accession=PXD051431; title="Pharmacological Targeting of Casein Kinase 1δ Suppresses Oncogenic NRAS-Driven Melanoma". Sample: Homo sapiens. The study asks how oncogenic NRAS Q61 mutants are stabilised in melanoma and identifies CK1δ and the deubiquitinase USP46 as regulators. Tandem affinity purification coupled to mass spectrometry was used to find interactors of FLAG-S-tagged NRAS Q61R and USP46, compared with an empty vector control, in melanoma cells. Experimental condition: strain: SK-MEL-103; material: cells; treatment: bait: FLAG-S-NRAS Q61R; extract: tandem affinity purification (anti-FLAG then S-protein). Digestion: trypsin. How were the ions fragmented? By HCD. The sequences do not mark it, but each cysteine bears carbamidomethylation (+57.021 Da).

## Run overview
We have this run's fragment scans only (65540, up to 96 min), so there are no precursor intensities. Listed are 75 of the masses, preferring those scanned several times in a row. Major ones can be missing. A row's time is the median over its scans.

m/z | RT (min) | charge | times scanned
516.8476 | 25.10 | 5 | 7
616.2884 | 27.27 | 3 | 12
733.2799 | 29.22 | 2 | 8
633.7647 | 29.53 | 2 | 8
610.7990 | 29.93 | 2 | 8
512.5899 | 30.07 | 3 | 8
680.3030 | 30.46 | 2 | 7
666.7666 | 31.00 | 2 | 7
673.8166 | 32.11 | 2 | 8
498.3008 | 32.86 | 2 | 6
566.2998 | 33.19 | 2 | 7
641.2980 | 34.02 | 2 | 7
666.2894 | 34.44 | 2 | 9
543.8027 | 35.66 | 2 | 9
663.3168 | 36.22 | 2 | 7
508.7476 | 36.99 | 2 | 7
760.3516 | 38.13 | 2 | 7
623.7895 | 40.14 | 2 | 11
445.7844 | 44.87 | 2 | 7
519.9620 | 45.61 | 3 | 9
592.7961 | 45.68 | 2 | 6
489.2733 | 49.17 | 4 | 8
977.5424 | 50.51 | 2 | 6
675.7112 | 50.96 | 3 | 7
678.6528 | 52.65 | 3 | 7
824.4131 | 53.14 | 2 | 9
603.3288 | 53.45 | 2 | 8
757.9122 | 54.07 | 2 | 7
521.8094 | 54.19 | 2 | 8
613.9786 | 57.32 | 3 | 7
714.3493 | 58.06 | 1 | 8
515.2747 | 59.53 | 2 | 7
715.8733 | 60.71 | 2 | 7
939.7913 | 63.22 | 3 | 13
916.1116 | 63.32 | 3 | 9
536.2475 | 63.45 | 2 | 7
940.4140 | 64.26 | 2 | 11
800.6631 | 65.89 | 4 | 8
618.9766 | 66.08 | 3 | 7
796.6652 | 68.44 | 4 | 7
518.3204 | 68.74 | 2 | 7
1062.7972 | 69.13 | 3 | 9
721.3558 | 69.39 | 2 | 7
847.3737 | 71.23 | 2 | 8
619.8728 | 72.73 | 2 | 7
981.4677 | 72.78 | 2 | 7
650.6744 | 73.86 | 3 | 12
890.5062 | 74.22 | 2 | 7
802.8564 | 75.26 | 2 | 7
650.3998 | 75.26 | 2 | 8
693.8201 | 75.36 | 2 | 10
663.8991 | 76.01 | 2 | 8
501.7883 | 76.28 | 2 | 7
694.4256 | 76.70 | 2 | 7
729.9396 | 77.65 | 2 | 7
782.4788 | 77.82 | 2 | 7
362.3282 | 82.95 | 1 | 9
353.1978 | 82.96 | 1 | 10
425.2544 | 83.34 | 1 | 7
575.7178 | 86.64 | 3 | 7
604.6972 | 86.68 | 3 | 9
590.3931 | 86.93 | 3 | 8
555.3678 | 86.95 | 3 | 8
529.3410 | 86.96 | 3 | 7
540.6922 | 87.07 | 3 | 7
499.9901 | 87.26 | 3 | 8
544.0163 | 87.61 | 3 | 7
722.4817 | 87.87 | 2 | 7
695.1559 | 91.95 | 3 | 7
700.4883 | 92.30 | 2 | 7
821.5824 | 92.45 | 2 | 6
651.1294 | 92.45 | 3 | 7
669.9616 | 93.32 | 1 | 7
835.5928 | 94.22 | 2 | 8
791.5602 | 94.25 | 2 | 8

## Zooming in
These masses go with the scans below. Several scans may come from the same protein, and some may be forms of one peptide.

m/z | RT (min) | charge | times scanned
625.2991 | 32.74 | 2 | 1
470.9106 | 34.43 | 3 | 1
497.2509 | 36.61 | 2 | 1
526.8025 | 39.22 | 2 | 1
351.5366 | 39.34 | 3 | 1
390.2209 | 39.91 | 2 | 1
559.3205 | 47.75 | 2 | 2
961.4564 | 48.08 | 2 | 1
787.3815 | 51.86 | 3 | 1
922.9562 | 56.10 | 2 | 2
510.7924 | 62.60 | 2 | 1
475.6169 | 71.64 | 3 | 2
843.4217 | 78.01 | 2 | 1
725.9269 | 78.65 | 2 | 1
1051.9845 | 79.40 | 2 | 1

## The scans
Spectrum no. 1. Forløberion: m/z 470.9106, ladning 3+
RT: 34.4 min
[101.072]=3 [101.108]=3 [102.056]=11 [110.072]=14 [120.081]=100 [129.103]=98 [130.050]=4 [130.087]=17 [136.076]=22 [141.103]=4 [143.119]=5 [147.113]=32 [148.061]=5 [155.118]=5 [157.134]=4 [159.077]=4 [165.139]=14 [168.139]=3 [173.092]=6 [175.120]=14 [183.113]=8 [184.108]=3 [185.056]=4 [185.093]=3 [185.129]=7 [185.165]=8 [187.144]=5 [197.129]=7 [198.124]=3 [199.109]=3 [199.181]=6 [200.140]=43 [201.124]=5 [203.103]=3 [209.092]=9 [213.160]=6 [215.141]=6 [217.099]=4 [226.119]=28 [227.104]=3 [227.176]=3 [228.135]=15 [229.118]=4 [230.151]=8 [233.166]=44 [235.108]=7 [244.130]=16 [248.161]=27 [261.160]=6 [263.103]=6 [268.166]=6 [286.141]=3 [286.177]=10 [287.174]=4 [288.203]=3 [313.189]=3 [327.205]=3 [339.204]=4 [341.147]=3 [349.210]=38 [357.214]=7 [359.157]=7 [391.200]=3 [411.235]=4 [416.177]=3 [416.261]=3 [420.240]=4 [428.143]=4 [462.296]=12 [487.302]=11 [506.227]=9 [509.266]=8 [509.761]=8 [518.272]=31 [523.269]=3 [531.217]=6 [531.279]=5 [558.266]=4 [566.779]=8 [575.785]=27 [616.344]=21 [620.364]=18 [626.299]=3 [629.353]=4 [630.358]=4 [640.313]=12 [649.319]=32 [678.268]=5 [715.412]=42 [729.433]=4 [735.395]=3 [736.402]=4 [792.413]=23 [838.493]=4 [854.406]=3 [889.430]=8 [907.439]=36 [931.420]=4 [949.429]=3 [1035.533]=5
Likeliest peptide: LFDKDGDGTITTK
Confidence: confident
Peak identities:
- 101.108: immonium K
- 120.081: immonium F
- 129.103: y1-H2O
- 130.087: y1-NH3
- 147.113: y1
- 159.077: int(GT)
- 185.093: int(TT-H2O)
- 187.144: int(TI-CO)
- 197.129: int(TI-H2O)
- 203.103: int(TT)
- 215.141: int(TI)
- 230.151: y2-H2O
- 233.166: a2
- 235.108: int(FD-CO)
- 244.130: b4-NH3++
- 248.161: y2
- 261.160: b2
- 263.103: int(FD)
- 349.210: y3
- 359.157: int(DKD)
- 391.200: int(FDK)
- 416.177: b8-NH3++
- 462.296: y4
- 506.227: int(FDKD)
- 509.266: y10-H2O++
- 509.761: y10-NH3++
- 518.272: y10++
- 566.779: y11-H2O++
- 575.785: y11++
- 620.364: y6
- 640.313: y12-H2O++
- 649.319: y12++
- 735.395: y7
- 792.413: y8
- 889.430: y9-H2O
- 907.439: y9
- 931.420: b9-H2O
- 949.429: b9
- 1035.533: y10

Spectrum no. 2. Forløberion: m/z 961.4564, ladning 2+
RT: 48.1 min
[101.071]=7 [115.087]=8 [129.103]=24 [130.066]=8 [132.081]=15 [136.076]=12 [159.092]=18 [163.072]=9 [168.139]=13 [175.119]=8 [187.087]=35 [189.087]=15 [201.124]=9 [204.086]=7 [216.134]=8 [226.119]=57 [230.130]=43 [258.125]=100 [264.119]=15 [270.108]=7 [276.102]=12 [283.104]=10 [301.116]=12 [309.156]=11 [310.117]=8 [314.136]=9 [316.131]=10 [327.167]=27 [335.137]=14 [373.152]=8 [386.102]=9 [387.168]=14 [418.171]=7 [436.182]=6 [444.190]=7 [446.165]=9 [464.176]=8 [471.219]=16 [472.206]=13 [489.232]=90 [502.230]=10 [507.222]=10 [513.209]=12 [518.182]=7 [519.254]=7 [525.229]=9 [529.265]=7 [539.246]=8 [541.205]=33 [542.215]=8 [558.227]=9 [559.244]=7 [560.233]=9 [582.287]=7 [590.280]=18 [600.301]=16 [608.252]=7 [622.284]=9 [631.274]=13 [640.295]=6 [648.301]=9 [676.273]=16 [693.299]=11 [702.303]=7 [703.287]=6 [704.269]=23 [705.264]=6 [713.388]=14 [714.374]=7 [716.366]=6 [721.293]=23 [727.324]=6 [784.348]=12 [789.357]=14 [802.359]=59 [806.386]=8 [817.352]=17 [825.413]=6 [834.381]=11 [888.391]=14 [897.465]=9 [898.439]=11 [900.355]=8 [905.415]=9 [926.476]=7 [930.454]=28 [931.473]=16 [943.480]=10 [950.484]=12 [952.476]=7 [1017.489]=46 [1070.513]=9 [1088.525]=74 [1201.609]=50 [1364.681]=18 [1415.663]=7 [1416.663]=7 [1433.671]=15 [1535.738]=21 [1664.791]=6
Likeliest peptide: AWEGNYLASKPDTPQTSG
Confidence: confident
Peak identities:
- 101.071: immonium Q
- 136.076: immonium Y
- 159.092: immonium W
- 163.072: y2
- 189.087: int(TS)
- 216.134: int(SK)
- 226.119: int(PQ)
- 230.130: a2
- 258.125: b2
- 264.119: y3
- 283.104: int(EGN-H2O)
- 301.116: int(EGN)
- 309.156: int(TPQ-H2O)
- 314.136: int(PDT)
- 316.131: int(WE)
- 327.167: int(TPQ)
- 335.137: int(GNY)
- 373.152: int(WEG)
- 387.168: b3
- 444.190: b4
- 464.176: int(EGNY)
- 471.219: y5-H2O
- 472.206: y5-NH3
- 489.232: y5
- 539.246: int(PDTPQ)
- 541.205: b5-NH3
- 558.227: b5
- 590.280: y6
- 600.301: b11-H2O++
- 640.295: int(PDTPQT)
- 693.299: a6
- 703.287: b6-H2O
- 704.269: b6-NH3
- 721.293: b6
- 784.348: y8-H2O
- 802.359: y8
- 806.386: a7
- 817.352: b7-NH3
- 834.381: b7
- 888.391: b8-NH3
- 905.415: b8
- 930.454: y9
- 1017.489: y10
- 1070.513: y11-H2O
- 1088.525: y11
- 1201.609: y12
- 1364.681: y13
- 1415.663: b13-H2O
- 1416.663: b13-H2O 13C
- 1433.671: b13
- 1535.738: y15
- 1664.791: y16

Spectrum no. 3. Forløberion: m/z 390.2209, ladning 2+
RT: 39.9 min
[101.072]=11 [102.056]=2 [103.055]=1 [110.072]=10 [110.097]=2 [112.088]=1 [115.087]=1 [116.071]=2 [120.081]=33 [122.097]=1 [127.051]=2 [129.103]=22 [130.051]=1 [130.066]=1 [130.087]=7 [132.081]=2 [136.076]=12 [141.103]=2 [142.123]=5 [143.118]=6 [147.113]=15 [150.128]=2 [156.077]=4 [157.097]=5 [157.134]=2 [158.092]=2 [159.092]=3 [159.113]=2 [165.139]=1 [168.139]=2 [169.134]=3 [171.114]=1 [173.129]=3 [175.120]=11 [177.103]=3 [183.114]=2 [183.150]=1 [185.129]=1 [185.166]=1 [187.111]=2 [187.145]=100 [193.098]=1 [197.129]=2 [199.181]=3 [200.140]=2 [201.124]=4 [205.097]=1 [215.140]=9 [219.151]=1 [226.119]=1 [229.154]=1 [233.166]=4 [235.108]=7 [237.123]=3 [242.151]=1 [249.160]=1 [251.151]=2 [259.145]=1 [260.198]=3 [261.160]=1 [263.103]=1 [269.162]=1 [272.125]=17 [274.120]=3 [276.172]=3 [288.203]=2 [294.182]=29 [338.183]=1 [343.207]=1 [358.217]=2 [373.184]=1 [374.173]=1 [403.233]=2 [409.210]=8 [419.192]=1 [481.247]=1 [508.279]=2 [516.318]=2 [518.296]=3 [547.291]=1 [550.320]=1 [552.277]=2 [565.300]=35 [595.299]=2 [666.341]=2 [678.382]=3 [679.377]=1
Likeliest peptide: TIGVDFK
Confidence: confident
Peak identities:
- 120.081: immonium F
- 129.103: y1-H2O
- 130.087: y1-NH3
- 143.118: int(IG-CO)
- 147.113: y1
- 157.097: int(GV)
- 171.114: int(IG)
- 187.145: a2
- 197.129: b2-H2O
- 215.140: b2
- 235.108: int(DF-CO)
- 263.103: int(DF)
- 272.125: int(GVD)
- 276.172: y2-H2O
- 294.182: y2
- 409.210: y3
- 419.192: int(GVDF)
- 508.279: y4
- 547.291: y5-H2O
- 565.300: y5
- 678.382: y6

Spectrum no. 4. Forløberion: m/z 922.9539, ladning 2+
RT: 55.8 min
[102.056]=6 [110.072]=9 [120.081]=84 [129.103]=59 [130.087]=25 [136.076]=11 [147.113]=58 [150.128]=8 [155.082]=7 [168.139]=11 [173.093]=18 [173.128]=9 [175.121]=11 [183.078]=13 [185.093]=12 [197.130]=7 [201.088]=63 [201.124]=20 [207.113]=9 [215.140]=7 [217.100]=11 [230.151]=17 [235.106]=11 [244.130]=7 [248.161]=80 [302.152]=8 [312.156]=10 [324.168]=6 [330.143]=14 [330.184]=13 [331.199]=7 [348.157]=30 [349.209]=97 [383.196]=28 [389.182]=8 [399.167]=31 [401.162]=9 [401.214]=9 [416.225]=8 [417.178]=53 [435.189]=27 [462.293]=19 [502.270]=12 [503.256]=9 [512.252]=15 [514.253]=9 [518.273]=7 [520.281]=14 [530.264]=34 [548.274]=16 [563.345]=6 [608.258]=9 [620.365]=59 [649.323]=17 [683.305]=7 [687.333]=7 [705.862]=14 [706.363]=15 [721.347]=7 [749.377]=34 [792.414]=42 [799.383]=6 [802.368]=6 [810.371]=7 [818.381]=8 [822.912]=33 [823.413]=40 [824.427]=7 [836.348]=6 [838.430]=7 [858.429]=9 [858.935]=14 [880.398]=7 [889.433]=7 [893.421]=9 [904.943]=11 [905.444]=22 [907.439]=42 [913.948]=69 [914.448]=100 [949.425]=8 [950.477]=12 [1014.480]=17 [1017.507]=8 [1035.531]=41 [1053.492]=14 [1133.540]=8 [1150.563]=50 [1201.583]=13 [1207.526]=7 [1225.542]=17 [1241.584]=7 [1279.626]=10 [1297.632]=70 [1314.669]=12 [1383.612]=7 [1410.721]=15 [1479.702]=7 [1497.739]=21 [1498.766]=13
Relative to scan 1, the neutral mass is about 434.18 Da heavier. Recurring here: scan 1's y3, y4, y6, y8, y9, y10, y10++ and y12++. Shifted by that mass: that scan's b9 to 1383.612 (b13 here).
Likeliest peptide: EAFSLFDKDGDGTITTK
Confidence: confident
Peak identities:
- 102.056: a1
- 120.081: immonium F
- 129.103: y1-H2O
- 130.087: y1-NH3
- 147.113: y1
- 173.093: a2
- 173.128: int(SL-CO)
- 183.078: b2-H2O
- 197.130: int(TI-H2O)
- 201.088: b2
- 201.124: int(SL)
- 207.113: int(FS-CO)
- 215.140: int(TI)
- 217.100: int(FS-H2O)
- 230.151: y2-H2O
- 235.106: int(FS)
- 244.130: int(DK)
- 248.161: y2
- 330.143: b3-H2O
- 331.199: y3-H2O
- 348.157: b3
- 349.209: y3
- 417.178: b4-H2O
- 435.189: b4
- 462.293: y4
- 518.273: y10++
- 520.281: a5
- 530.264: b5-H2O
- 548.274: b5
- 563.345: y5
- 620.365: y6
- 649.323: y12++
- 683.305: b13-H2O++
- 705.862: y13++
- 706.363: y13++ 13C
- 749.377: y14++
- 792.414: y8
- 799.383: b15++
- 810.371: b7
- 822.912: y15++
- 823.413: y15++ 13C
- 858.429: y16++
- 858.935: y16++ 13C
- 889.433: y9-H2O
- 907.439: y9
- 913.948: parent-H2O++
- 914.448: parent-H2O++ 13C
- 1035.531: y10
- 1053.492: b9
- 1133.540: y11-NH3
- 1150.563: y11
- 1207.526: b11-H2O
- 1225.542: b11
- 1279.626: y12-H2O
- 1297.632: y12
- 1383.612: b13
- 1410.721: y13
- 1497.739: y14

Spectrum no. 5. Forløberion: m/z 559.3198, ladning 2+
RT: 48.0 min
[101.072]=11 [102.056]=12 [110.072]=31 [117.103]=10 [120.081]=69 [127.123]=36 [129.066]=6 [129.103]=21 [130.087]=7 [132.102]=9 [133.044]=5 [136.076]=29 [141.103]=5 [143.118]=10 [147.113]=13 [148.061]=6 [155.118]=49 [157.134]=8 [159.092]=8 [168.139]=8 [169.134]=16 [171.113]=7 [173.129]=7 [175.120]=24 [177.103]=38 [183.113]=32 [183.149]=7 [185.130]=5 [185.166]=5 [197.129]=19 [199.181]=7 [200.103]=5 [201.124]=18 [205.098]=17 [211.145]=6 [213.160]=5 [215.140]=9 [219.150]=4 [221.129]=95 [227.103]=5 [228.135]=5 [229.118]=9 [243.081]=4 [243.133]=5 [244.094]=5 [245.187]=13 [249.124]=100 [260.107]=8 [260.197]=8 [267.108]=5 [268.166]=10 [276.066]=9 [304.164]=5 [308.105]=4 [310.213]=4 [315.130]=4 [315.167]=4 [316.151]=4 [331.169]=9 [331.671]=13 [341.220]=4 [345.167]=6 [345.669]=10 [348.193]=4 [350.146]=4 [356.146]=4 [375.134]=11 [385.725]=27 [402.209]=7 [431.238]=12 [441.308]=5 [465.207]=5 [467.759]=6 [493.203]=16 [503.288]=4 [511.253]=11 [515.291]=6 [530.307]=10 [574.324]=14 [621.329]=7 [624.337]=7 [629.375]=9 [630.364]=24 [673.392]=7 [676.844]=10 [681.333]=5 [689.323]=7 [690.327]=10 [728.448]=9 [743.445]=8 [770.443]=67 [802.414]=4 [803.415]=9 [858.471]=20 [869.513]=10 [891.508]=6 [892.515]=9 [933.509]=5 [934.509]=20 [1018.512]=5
Likeliest peptide: TFVPVANELK
Confidence: confident
Peak identities:
- 102.056: immonium E
- 120.081: immonium F
- 129.103: y1-H2O
- 130.087: y1-NH3
- 147.113: y1
- 221.129: a2
- 249.124: b2
- 260.197: y2
- 268.166: int(PVA)
- 315.130: int(ANE)
- 348.193: b3
- 385.725: y7++
- 503.288: y4
- 511.253: int(PVANE)
- 574.324: y5
- 624.337: int(PVANEL)
- 673.392: y6
- 770.443: y7
- 869.513: y8

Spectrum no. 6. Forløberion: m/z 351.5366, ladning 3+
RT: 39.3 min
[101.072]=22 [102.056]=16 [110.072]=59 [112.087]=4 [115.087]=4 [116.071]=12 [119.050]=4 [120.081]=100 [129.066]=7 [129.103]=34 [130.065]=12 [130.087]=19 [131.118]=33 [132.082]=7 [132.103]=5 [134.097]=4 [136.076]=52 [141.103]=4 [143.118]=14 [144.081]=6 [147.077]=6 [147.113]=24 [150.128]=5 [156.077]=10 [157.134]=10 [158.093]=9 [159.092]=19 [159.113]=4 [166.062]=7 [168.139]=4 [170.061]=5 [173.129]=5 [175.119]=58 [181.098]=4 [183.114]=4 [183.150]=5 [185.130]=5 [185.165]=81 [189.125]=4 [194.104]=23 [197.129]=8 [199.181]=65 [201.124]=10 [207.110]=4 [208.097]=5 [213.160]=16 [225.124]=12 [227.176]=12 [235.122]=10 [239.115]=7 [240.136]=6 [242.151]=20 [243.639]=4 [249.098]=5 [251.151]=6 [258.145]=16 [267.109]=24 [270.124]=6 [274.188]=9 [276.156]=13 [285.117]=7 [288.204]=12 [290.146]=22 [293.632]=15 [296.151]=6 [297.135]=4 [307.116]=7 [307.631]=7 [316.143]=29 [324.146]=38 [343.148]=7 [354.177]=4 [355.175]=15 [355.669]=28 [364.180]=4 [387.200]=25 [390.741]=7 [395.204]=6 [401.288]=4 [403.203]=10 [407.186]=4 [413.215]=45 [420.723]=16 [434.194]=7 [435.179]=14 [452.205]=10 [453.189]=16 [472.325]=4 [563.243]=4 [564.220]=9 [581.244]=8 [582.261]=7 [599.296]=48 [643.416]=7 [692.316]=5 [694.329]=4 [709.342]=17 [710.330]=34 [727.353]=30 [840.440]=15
Likeliest peptide: VLLQWHEK
Confidence: confident
Peak identities:
- 101.072: immonium Q
- 102.056: immonium E
- 110.072: immonium H
- 129.103: y1-H2O
- 130.087: y1-NH3
- 147.113: y1
- 159.092: immonium W
- 185.165: a2
- 207.110: y3++
- 213.160: b2
- 258.145: y2-H2O
- 276.156: y2
- 355.175: y5-H2O++
- 355.669: y5-NH3++
- 364.180: y5++
- 395.204: y3-H2O
- 413.215: y3
- 420.723: y6++
- 435.179: int(WHE-H2O)
- 452.205: int(QWH)
- 453.189: int(WHE)
- 599.296: y4
- 709.342: y5-H2O
- 710.330: y5-NH3
- 727.353: y5
- 840.440: y6

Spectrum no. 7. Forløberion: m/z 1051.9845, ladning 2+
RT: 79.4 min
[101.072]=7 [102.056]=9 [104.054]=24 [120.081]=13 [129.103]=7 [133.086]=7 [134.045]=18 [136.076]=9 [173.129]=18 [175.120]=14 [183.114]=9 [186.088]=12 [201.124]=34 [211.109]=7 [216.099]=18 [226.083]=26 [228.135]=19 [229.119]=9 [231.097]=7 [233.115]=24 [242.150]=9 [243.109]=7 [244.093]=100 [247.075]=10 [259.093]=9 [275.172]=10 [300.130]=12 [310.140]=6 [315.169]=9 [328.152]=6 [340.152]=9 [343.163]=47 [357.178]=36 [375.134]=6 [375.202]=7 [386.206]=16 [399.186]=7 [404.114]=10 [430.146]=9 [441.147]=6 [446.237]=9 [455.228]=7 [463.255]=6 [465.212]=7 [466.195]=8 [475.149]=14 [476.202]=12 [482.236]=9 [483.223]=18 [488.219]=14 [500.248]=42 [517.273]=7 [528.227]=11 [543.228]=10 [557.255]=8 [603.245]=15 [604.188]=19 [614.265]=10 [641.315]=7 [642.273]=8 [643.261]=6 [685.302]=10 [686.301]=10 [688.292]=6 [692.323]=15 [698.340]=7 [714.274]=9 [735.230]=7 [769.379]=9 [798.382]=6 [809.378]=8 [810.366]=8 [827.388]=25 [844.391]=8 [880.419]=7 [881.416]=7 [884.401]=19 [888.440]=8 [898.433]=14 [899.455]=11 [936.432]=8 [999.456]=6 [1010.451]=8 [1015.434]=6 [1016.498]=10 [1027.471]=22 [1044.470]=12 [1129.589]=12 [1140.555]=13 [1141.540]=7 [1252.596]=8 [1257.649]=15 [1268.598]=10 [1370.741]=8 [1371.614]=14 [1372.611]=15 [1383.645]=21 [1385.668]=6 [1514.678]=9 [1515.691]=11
Likeliest peptide: SLGQNPTEAELQDMINEVD
Confidence: confident
Peak identities:
- 101.072: immonium Q
- 102.056: immonium E
- 104.054: immonium M
- 134.045: y1
- 173.129: a2
- 183.114: b2-H2O
- 201.124: b2
- 233.115: y2
- 300.130: int(GQN)
- 310.140: int(PTE-H2O)
- 328.152: int(PTE)
- 343.163: int(NEV)
- 357.178: int(LQD)
- 375.134: int(QDM)
- 386.206: b4
- 399.186: int(PTEA)
- 476.202: y4
- 482.236: b5-H2O
- 483.223: b5-NH3
- 488.219: int(LQDM)
- 500.248: b5
- 641.315: int(PTEAEL)
- 698.340: b7
- 809.378: b8-H2O
- 810.366: b8-NH3
- 827.388: b8
- 880.419: b9-H2O
- 881.416: b9-NH3
- 898.433: b9
- 1010.451: b10-NH3
- 1027.471: b10
- 1140.555: b11
- 1268.598: b12
- 1383.645: b13
- 1514.678: b14
- 1515.691: b14 13C

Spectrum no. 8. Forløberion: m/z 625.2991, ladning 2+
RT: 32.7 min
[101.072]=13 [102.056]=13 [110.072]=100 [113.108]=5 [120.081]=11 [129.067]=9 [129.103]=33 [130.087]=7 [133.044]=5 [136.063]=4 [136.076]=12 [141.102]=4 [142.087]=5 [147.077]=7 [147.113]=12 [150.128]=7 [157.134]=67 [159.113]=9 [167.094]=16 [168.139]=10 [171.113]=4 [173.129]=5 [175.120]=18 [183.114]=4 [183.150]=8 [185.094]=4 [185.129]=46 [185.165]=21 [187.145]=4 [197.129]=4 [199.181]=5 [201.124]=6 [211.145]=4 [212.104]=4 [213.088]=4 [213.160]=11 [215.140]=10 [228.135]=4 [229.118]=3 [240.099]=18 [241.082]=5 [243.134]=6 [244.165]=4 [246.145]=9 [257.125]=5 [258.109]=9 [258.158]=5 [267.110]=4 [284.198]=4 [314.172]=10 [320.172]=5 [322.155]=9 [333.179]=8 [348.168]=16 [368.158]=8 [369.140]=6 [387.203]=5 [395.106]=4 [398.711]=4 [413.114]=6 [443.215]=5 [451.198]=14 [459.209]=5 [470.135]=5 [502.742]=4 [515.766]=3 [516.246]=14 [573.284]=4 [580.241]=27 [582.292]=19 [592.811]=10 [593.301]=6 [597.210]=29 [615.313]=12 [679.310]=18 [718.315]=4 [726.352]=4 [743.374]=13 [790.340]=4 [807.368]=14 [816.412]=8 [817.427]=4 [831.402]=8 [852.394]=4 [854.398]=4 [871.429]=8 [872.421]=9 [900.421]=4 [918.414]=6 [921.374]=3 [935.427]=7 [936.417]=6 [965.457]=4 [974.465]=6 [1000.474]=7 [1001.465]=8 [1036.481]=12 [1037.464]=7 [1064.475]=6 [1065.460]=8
Likeliest peptide: ALEQQVEEM[+15.9949]R via the M+1 peak
Confidence: fairly confident
Peak identities:
- 101.072: immonium Q
- 102.056: immonium E
- 157.134: a2
- 175.120: y1
- 185.129: b2
- 258.158: y2-CH4SO
- 314.172: b3
- 322.155: y2
- 387.203: y3-CH4SO
- 451.198: y3
- 459.209: y7-H2O++
- 516.246: y4-CH4SO
- 580.241: y4
- 615.313: y5-CH4SO
- 679.310: y5
- 743.374: y6-CH4SO
- 790.340: y6-NH3
- 807.368: y6
- 871.429: y7-CH4SO
- 935.427: y7
- 1000.474: y8-CH4SO
- 1064.475: y8

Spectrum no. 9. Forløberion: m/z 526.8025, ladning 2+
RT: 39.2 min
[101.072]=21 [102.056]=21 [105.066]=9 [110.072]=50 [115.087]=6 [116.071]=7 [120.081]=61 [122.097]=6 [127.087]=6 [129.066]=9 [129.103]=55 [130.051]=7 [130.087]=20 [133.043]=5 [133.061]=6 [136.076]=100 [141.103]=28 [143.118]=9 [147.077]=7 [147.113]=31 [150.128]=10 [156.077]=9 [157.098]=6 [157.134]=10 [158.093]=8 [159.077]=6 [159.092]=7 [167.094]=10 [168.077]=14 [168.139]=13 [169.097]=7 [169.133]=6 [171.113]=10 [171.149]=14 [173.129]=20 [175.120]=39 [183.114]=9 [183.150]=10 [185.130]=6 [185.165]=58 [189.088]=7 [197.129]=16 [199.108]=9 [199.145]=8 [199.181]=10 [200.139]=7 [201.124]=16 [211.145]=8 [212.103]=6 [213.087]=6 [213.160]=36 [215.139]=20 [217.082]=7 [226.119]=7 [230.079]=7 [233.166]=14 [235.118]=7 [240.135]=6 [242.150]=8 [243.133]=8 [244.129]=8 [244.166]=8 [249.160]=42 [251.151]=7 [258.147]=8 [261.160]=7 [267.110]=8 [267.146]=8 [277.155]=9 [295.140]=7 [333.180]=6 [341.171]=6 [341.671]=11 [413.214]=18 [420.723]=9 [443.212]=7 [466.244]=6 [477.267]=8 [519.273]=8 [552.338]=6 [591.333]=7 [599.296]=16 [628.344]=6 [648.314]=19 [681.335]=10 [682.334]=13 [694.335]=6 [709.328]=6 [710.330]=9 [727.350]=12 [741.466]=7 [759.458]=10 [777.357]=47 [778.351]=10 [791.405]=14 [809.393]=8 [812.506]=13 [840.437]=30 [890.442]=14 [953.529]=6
The same neutral mass as scan 6, in a different charge state and at about the same time. The peaks in common include that scan's b2, y1, y3, y4, y5, y6 and y6++.
Likeliest peptide: VLLQWHEK
Confidence: confident
Peak identities:
- 101.072: immonium Q
- 102.056: immonium E
- 110.072: immonium H
- 129.103: y1-H2O
- 130.087: y1-NH3
- 147.113: y1
- 159.092: immonium W
- 185.165: a2
- 213.160: b2
- 258.147: y2-H2O
- 413.214: y3
- 420.723: y6++
- 477.267: y7++
- 599.296: y4
- 710.330: y5-NH3
- 727.350: y5
- 840.437: y6
- 953.529: y7

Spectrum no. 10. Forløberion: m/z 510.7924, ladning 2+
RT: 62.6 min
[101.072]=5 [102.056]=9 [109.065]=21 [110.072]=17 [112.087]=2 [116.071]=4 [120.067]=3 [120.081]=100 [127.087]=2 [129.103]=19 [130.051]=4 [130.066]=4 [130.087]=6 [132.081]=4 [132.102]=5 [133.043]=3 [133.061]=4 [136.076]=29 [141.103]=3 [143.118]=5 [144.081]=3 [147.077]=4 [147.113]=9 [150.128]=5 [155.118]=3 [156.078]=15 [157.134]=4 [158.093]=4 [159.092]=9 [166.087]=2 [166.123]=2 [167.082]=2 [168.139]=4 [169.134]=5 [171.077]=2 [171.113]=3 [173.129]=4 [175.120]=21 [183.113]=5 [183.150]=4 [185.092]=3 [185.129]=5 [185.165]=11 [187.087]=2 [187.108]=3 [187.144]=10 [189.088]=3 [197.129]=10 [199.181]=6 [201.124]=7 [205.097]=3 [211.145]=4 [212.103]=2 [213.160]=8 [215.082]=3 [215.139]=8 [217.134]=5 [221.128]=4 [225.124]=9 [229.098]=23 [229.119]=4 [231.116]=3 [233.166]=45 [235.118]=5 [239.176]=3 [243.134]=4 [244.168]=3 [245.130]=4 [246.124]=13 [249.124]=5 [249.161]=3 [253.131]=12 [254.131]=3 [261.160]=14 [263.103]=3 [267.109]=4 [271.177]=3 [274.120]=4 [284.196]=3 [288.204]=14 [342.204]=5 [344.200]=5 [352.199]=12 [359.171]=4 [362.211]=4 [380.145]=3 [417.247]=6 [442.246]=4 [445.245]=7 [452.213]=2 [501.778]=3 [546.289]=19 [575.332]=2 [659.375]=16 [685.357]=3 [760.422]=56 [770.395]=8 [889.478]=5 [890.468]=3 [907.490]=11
Likeliest peptide: LFTLEELR
Confidence: confident
Peak identities:
- 102.056: immonium E
- 112.087: immonium R-NH3
- 120.081: immonium F
- 158.093: y1-NH3
- 175.120: y1
- 187.144: int(TL-CO)
- 197.129: int(TL-H2O)
- 215.139: int(TL)
- 221.128: int(FT-CO)
- 225.124: int(LE-H2O)
- 233.166: a2
- 243.134: int(LE)
- 249.124: int(FT)
- 261.160: b2
- 271.177: y2-NH3
- 288.204: y2
- 344.200: b3-H2O
- 362.211: b3
- 417.247: y3
- 445.245: y7-H2O++
- 546.289: y4
- 659.375: y5
- 760.422: y6
- 889.478: y7-H2O
- 890.468: y7-NH3
- 907.490: y7

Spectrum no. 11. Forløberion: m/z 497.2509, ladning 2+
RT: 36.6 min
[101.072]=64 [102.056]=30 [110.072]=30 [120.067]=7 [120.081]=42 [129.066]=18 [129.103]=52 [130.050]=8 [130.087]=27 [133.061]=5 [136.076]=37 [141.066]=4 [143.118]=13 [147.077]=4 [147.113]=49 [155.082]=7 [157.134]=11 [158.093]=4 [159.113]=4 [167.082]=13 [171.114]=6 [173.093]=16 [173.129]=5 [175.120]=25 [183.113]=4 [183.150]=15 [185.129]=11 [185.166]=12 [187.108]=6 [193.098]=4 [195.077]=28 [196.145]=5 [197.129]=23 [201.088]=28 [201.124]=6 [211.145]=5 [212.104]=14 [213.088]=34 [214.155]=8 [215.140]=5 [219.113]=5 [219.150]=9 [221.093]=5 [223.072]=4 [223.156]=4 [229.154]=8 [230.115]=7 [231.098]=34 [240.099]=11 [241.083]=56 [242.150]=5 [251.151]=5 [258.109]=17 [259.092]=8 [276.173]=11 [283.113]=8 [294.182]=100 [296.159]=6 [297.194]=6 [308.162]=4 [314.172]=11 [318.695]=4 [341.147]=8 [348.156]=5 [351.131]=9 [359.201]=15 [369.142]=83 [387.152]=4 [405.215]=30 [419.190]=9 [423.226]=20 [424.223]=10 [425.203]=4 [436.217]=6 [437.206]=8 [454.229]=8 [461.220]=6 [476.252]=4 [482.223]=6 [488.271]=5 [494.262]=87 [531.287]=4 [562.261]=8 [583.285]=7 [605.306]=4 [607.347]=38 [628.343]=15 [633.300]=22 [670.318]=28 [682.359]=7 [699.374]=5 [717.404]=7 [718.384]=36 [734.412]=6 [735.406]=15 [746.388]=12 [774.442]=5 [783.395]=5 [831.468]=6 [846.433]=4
Likeliest peptide: EEQIAEFK
Confidence: confident
Peak identities:
- 101.072: immonium Q
- 102.056: a1
- 120.081: immonium F
- 129.103: y1-H2O
- 130.087: y1-NH3
- 147.113: y1
- 157.134: int(IA-CO)
- 173.093: int(AE-CO)
- 185.129: int(IA)
- 201.088: int(AE)
- 214.155: int(QI-CO)
- 230.115: int(EQ-CO)
- 231.098: a2
- 240.099: int(EQ-H2O)
- 241.083: b2-H2O
- 242.150: int(QI)
- 258.109: int(EQ)
- 259.092: b2
- 276.173: y2-H2O
- 294.182: y2
- 296.159: int(IAE-H2O)
- 314.172: int(IAE)
- 348.156: int(AEF)
- 359.201: y6-H2O++
- 369.142: b3-H2O
- 387.152: b3
- 405.215: y3-H2O
- 423.226: y3
- 476.252: y4-H2O
- 482.223: b4-H2O
- 494.262: y4
- 607.347: y5
- 718.384: y6-NH3
- 735.406: y6
- 846.433: y7-H2O

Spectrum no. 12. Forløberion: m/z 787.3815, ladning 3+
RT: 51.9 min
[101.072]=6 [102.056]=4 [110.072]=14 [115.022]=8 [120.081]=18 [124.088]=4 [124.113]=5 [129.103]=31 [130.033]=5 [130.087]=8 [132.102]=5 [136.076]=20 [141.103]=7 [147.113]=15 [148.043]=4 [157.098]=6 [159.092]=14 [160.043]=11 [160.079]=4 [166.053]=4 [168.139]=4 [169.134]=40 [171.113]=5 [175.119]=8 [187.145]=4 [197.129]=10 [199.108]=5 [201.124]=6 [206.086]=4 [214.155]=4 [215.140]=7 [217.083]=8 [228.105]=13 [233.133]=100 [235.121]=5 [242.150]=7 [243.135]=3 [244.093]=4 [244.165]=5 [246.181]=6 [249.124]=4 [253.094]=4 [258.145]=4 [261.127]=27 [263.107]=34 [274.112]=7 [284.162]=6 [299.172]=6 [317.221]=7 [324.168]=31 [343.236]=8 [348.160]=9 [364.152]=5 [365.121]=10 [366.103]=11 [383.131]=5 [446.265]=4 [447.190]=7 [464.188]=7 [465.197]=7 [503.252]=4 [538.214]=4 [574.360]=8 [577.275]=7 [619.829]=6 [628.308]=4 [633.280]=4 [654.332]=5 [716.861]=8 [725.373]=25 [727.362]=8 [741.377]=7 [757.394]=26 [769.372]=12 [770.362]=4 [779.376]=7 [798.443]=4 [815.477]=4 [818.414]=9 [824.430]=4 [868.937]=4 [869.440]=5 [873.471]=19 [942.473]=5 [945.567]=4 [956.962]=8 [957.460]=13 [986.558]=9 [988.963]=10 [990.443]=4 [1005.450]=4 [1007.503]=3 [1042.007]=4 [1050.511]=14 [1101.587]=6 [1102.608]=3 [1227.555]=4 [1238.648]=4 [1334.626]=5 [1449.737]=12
Likeliest peptide: M[+15.9949]ISEFTWPNHDLPSDKEAVK
Confidence: confident
Peak identities:
- 102.056: immonium E
- 110.072: immonium H
- 120.081: immonium F
- 129.103: y1-H2O
- 130.087: y1-NH3
- 147.113: y1
- 159.092: immonium W
- 197.129: b2-CH4SO
- 233.133: a2
- 246.181: y2
- 261.127: b2
- 284.162: b3-CH4SO
- 317.221: y3
- 348.160: b3
- 364.152: int(SEF)
- 446.265: y4
- 464.188: int(PNHD)
- 465.197: int(SEFT)
- 574.360: y5
- 577.275: int(PNHDL)
- 619.829: y11++
- 716.861: y13-NH3++
- 725.373: y13++
- 818.414: y14++
- 868.937: y15++
- 869.440: y15++ 13C
- 873.471: y8
- 942.473: y16++
- 986.558: y9
- 990.443: b8-H2O
- 1042.007: y18-NH3++
- 1050.511: y18++
- 1101.587: y10
- 1238.648: y11
- 1449.737: y13

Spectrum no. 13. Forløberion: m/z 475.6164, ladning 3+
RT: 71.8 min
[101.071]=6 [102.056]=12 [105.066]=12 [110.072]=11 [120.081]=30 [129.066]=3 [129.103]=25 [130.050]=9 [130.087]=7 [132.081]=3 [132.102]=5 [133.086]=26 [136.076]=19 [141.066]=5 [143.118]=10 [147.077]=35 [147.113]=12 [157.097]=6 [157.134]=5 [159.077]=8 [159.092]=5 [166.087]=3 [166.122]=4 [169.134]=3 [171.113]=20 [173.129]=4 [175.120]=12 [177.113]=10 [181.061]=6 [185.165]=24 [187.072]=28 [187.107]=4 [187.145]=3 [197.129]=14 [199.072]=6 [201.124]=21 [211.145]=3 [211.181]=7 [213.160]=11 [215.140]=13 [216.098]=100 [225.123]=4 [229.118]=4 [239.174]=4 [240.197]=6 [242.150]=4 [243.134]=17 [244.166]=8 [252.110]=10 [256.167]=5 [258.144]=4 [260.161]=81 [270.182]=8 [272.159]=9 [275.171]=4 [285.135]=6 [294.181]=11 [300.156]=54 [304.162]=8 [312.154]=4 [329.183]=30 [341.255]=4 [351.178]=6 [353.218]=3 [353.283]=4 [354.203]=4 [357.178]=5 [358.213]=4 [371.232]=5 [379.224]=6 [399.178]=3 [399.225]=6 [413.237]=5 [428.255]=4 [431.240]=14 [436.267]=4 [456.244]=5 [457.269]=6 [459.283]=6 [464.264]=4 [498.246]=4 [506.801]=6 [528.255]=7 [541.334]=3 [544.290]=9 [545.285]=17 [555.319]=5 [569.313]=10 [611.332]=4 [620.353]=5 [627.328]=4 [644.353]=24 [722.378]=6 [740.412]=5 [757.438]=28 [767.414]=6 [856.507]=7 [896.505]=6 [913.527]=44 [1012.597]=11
Likeliest peptide: IGELVGVLVNHFK
Confidence: confident
Peak identities:
- 102.056: immonium E
- 110.072: immonium H
- 120.081: immonium F
- 129.103: y1-H2O
- 130.087: y1-NH3
- 143.118: a2
- 147.113: y1
- 171.113: b2
- 256.167: int(VGV)
- 270.182: int(LVG)
- 272.159: a3
- 294.181: y2
- 300.156: b3
- 351.178: int(VNH)
- 379.224: y6++
- 399.178: int(NHF)
- 399.225: int(GELV)
- 413.237: b4
- 431.240: y3
- 457.269: y8++
- 464.264: int(LVNH)
- 498.246: int(VNHF)
- 506.801: y9++
- 528.255: y4-NH3
- 545.285: y4
- 627.328: y5-NH3
- 644.353: y5
- 740.412: y6-NH3
- 757.438: y6
- 856.507: y7
- 896.505: y8-NH3
- 913.527: y8
- 1012.597: y9

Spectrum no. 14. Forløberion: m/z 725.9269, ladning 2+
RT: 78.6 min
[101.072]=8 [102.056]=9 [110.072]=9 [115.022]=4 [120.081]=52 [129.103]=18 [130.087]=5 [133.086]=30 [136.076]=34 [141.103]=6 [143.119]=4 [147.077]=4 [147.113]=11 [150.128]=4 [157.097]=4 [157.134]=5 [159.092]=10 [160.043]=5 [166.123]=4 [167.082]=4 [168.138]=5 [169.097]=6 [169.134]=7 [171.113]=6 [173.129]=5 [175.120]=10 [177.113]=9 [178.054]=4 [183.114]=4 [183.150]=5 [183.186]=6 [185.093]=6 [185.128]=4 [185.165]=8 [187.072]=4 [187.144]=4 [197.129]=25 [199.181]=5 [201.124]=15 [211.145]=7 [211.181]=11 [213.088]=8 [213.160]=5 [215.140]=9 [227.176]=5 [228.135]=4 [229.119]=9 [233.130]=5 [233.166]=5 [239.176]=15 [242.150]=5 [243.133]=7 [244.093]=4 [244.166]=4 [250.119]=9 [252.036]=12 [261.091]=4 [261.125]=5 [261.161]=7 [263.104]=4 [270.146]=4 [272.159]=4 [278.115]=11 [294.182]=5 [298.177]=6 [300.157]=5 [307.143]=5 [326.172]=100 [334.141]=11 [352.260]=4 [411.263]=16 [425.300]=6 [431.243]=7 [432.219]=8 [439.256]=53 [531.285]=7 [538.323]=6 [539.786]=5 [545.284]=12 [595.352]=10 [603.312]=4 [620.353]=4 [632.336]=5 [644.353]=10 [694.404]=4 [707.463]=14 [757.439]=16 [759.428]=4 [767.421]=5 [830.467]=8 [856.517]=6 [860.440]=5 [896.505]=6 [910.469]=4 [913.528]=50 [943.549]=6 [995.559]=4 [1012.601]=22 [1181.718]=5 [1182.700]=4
Relative to scan 13, the neutral mass is about 26.01 Da heavier. Shared peaks include that scan's y1, y2, y3, y4, y5, y6, y8 and y9. Moved by the same mass: that scan's b2 to 197.129, b3 to 326.172, b4 to 439.256.
Likeliest peptide: [+26.0157]-IGELVGVLVNHFK
Confidence: fairly confident
Peak identities:
- 102.056: immonium E
- 110.072: immonium H
- 120.081: immonium F
- 129.103: y1-H2O
- 130.087: y1-NH3
- 147.113: y1
- 157.097: int(VG)
- 169.134: a2
- 185.165: int(LV-CO)
- 187.072: int(GE)
- 197.129: b2
- 213.160: int(LV)
- 215.140: int(EL-CO)
- 243.133: int(EL)
- 294.182: y2
- 298.177: a3
- 300.157: int(GEL)
- 326.172: b3
- 411.263: a4
- 431.243: y3
- 439.256: b4
- 538.323: b5
- 545.284: y4
- 595.352: b6
- 644.353: y5
- 757.439: y6
- 896.505: y8-NH3
- 913.528: y8
- 1012.601: y9

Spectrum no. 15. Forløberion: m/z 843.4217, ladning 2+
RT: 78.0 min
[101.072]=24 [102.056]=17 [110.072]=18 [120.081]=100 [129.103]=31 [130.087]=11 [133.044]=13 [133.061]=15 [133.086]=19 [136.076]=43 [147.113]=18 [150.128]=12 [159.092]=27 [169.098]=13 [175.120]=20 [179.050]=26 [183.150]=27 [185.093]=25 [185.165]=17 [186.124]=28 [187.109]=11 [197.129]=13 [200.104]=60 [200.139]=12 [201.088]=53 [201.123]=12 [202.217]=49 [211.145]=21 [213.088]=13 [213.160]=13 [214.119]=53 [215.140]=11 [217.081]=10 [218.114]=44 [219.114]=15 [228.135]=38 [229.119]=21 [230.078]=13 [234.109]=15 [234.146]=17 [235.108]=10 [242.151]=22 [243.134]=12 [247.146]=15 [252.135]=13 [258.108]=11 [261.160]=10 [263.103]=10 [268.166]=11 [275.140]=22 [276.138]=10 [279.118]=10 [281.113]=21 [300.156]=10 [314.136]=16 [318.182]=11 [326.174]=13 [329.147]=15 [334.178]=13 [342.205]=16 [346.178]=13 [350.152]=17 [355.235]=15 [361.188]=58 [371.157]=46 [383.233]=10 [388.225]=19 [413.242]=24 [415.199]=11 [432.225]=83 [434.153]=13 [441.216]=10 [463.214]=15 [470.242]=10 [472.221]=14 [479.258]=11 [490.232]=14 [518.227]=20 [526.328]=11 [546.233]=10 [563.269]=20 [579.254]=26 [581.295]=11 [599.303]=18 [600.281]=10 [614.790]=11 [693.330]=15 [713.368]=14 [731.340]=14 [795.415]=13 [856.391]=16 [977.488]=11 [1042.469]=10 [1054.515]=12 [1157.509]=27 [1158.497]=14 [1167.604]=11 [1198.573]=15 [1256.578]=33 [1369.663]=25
Likeliest peptide: NDVVQHYWDVLVQA
Confidence: confident
Peak identities:
- 101.072: immonium Q
- 110.072: immonium H
- 136.076: immonium Y
- 159.092: immonium W
- 200.104: y2-H2O
- 201.088: y2-NH3
- 218.114: y2
- 230.078: b2
- 300.156: y3-NH3
- 329.147: b3
- 413.242: y4-NH3
- 579.254: b9++
- 693.330: b6
- 856.391: b7
- 1042.469: b8
- 1157.509: b9
- 1256.578: b10
- 1369.663: b11

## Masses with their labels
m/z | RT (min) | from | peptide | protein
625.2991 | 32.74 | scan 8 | ALEQQVEEM[+15.9949]R via the M+1 peak | MYH10
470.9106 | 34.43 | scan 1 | LFDKDGDGTITTK | CALM1
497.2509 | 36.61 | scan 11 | EEQIAEFK | CALM1
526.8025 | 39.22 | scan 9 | VLLQWHEK | ARPC5L
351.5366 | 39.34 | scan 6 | VLLQWHEK | ARPC5L
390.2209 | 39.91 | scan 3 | TIGVDFK | RAB1B (or a close relative)
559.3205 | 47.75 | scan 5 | TFVPVANELK | MYO1D
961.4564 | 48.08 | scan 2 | AWEGNYLASKPDTPQTSG | MYO1D
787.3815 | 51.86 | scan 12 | M[+15.9949]ISEFTWPNHDLPSDKEAVK | MYO1D
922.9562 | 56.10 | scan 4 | EAFSLFDKDGDGTITTK | CALM1
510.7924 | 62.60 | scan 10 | LFTLEELR | MYO1D
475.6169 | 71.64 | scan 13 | IGELVGVLVNHFK | MYO1D
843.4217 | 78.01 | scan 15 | NDVVQHYWDVLVQA | LAMP2
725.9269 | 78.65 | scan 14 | [+26.0157]-IGELVGVLVNHFK | MYO1D
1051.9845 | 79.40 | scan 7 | SLGQNPTEAELQDMINEVD | CALM1

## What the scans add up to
- Scans 1, 4, 7 and 11: 4 peptides of Calmodulin-1 (CALM1, P0DP23). These scans cover residues 7-31 and 39-57 of its 149 residues.
- Scans 2, 5, 10, 12, 13 and 14: 5 peptides of Unconventional myosin-Id (MYO1D, O94832). These scans cover residues 641-660, 687-694, 822-849 and 942-954 of its 1006 residues.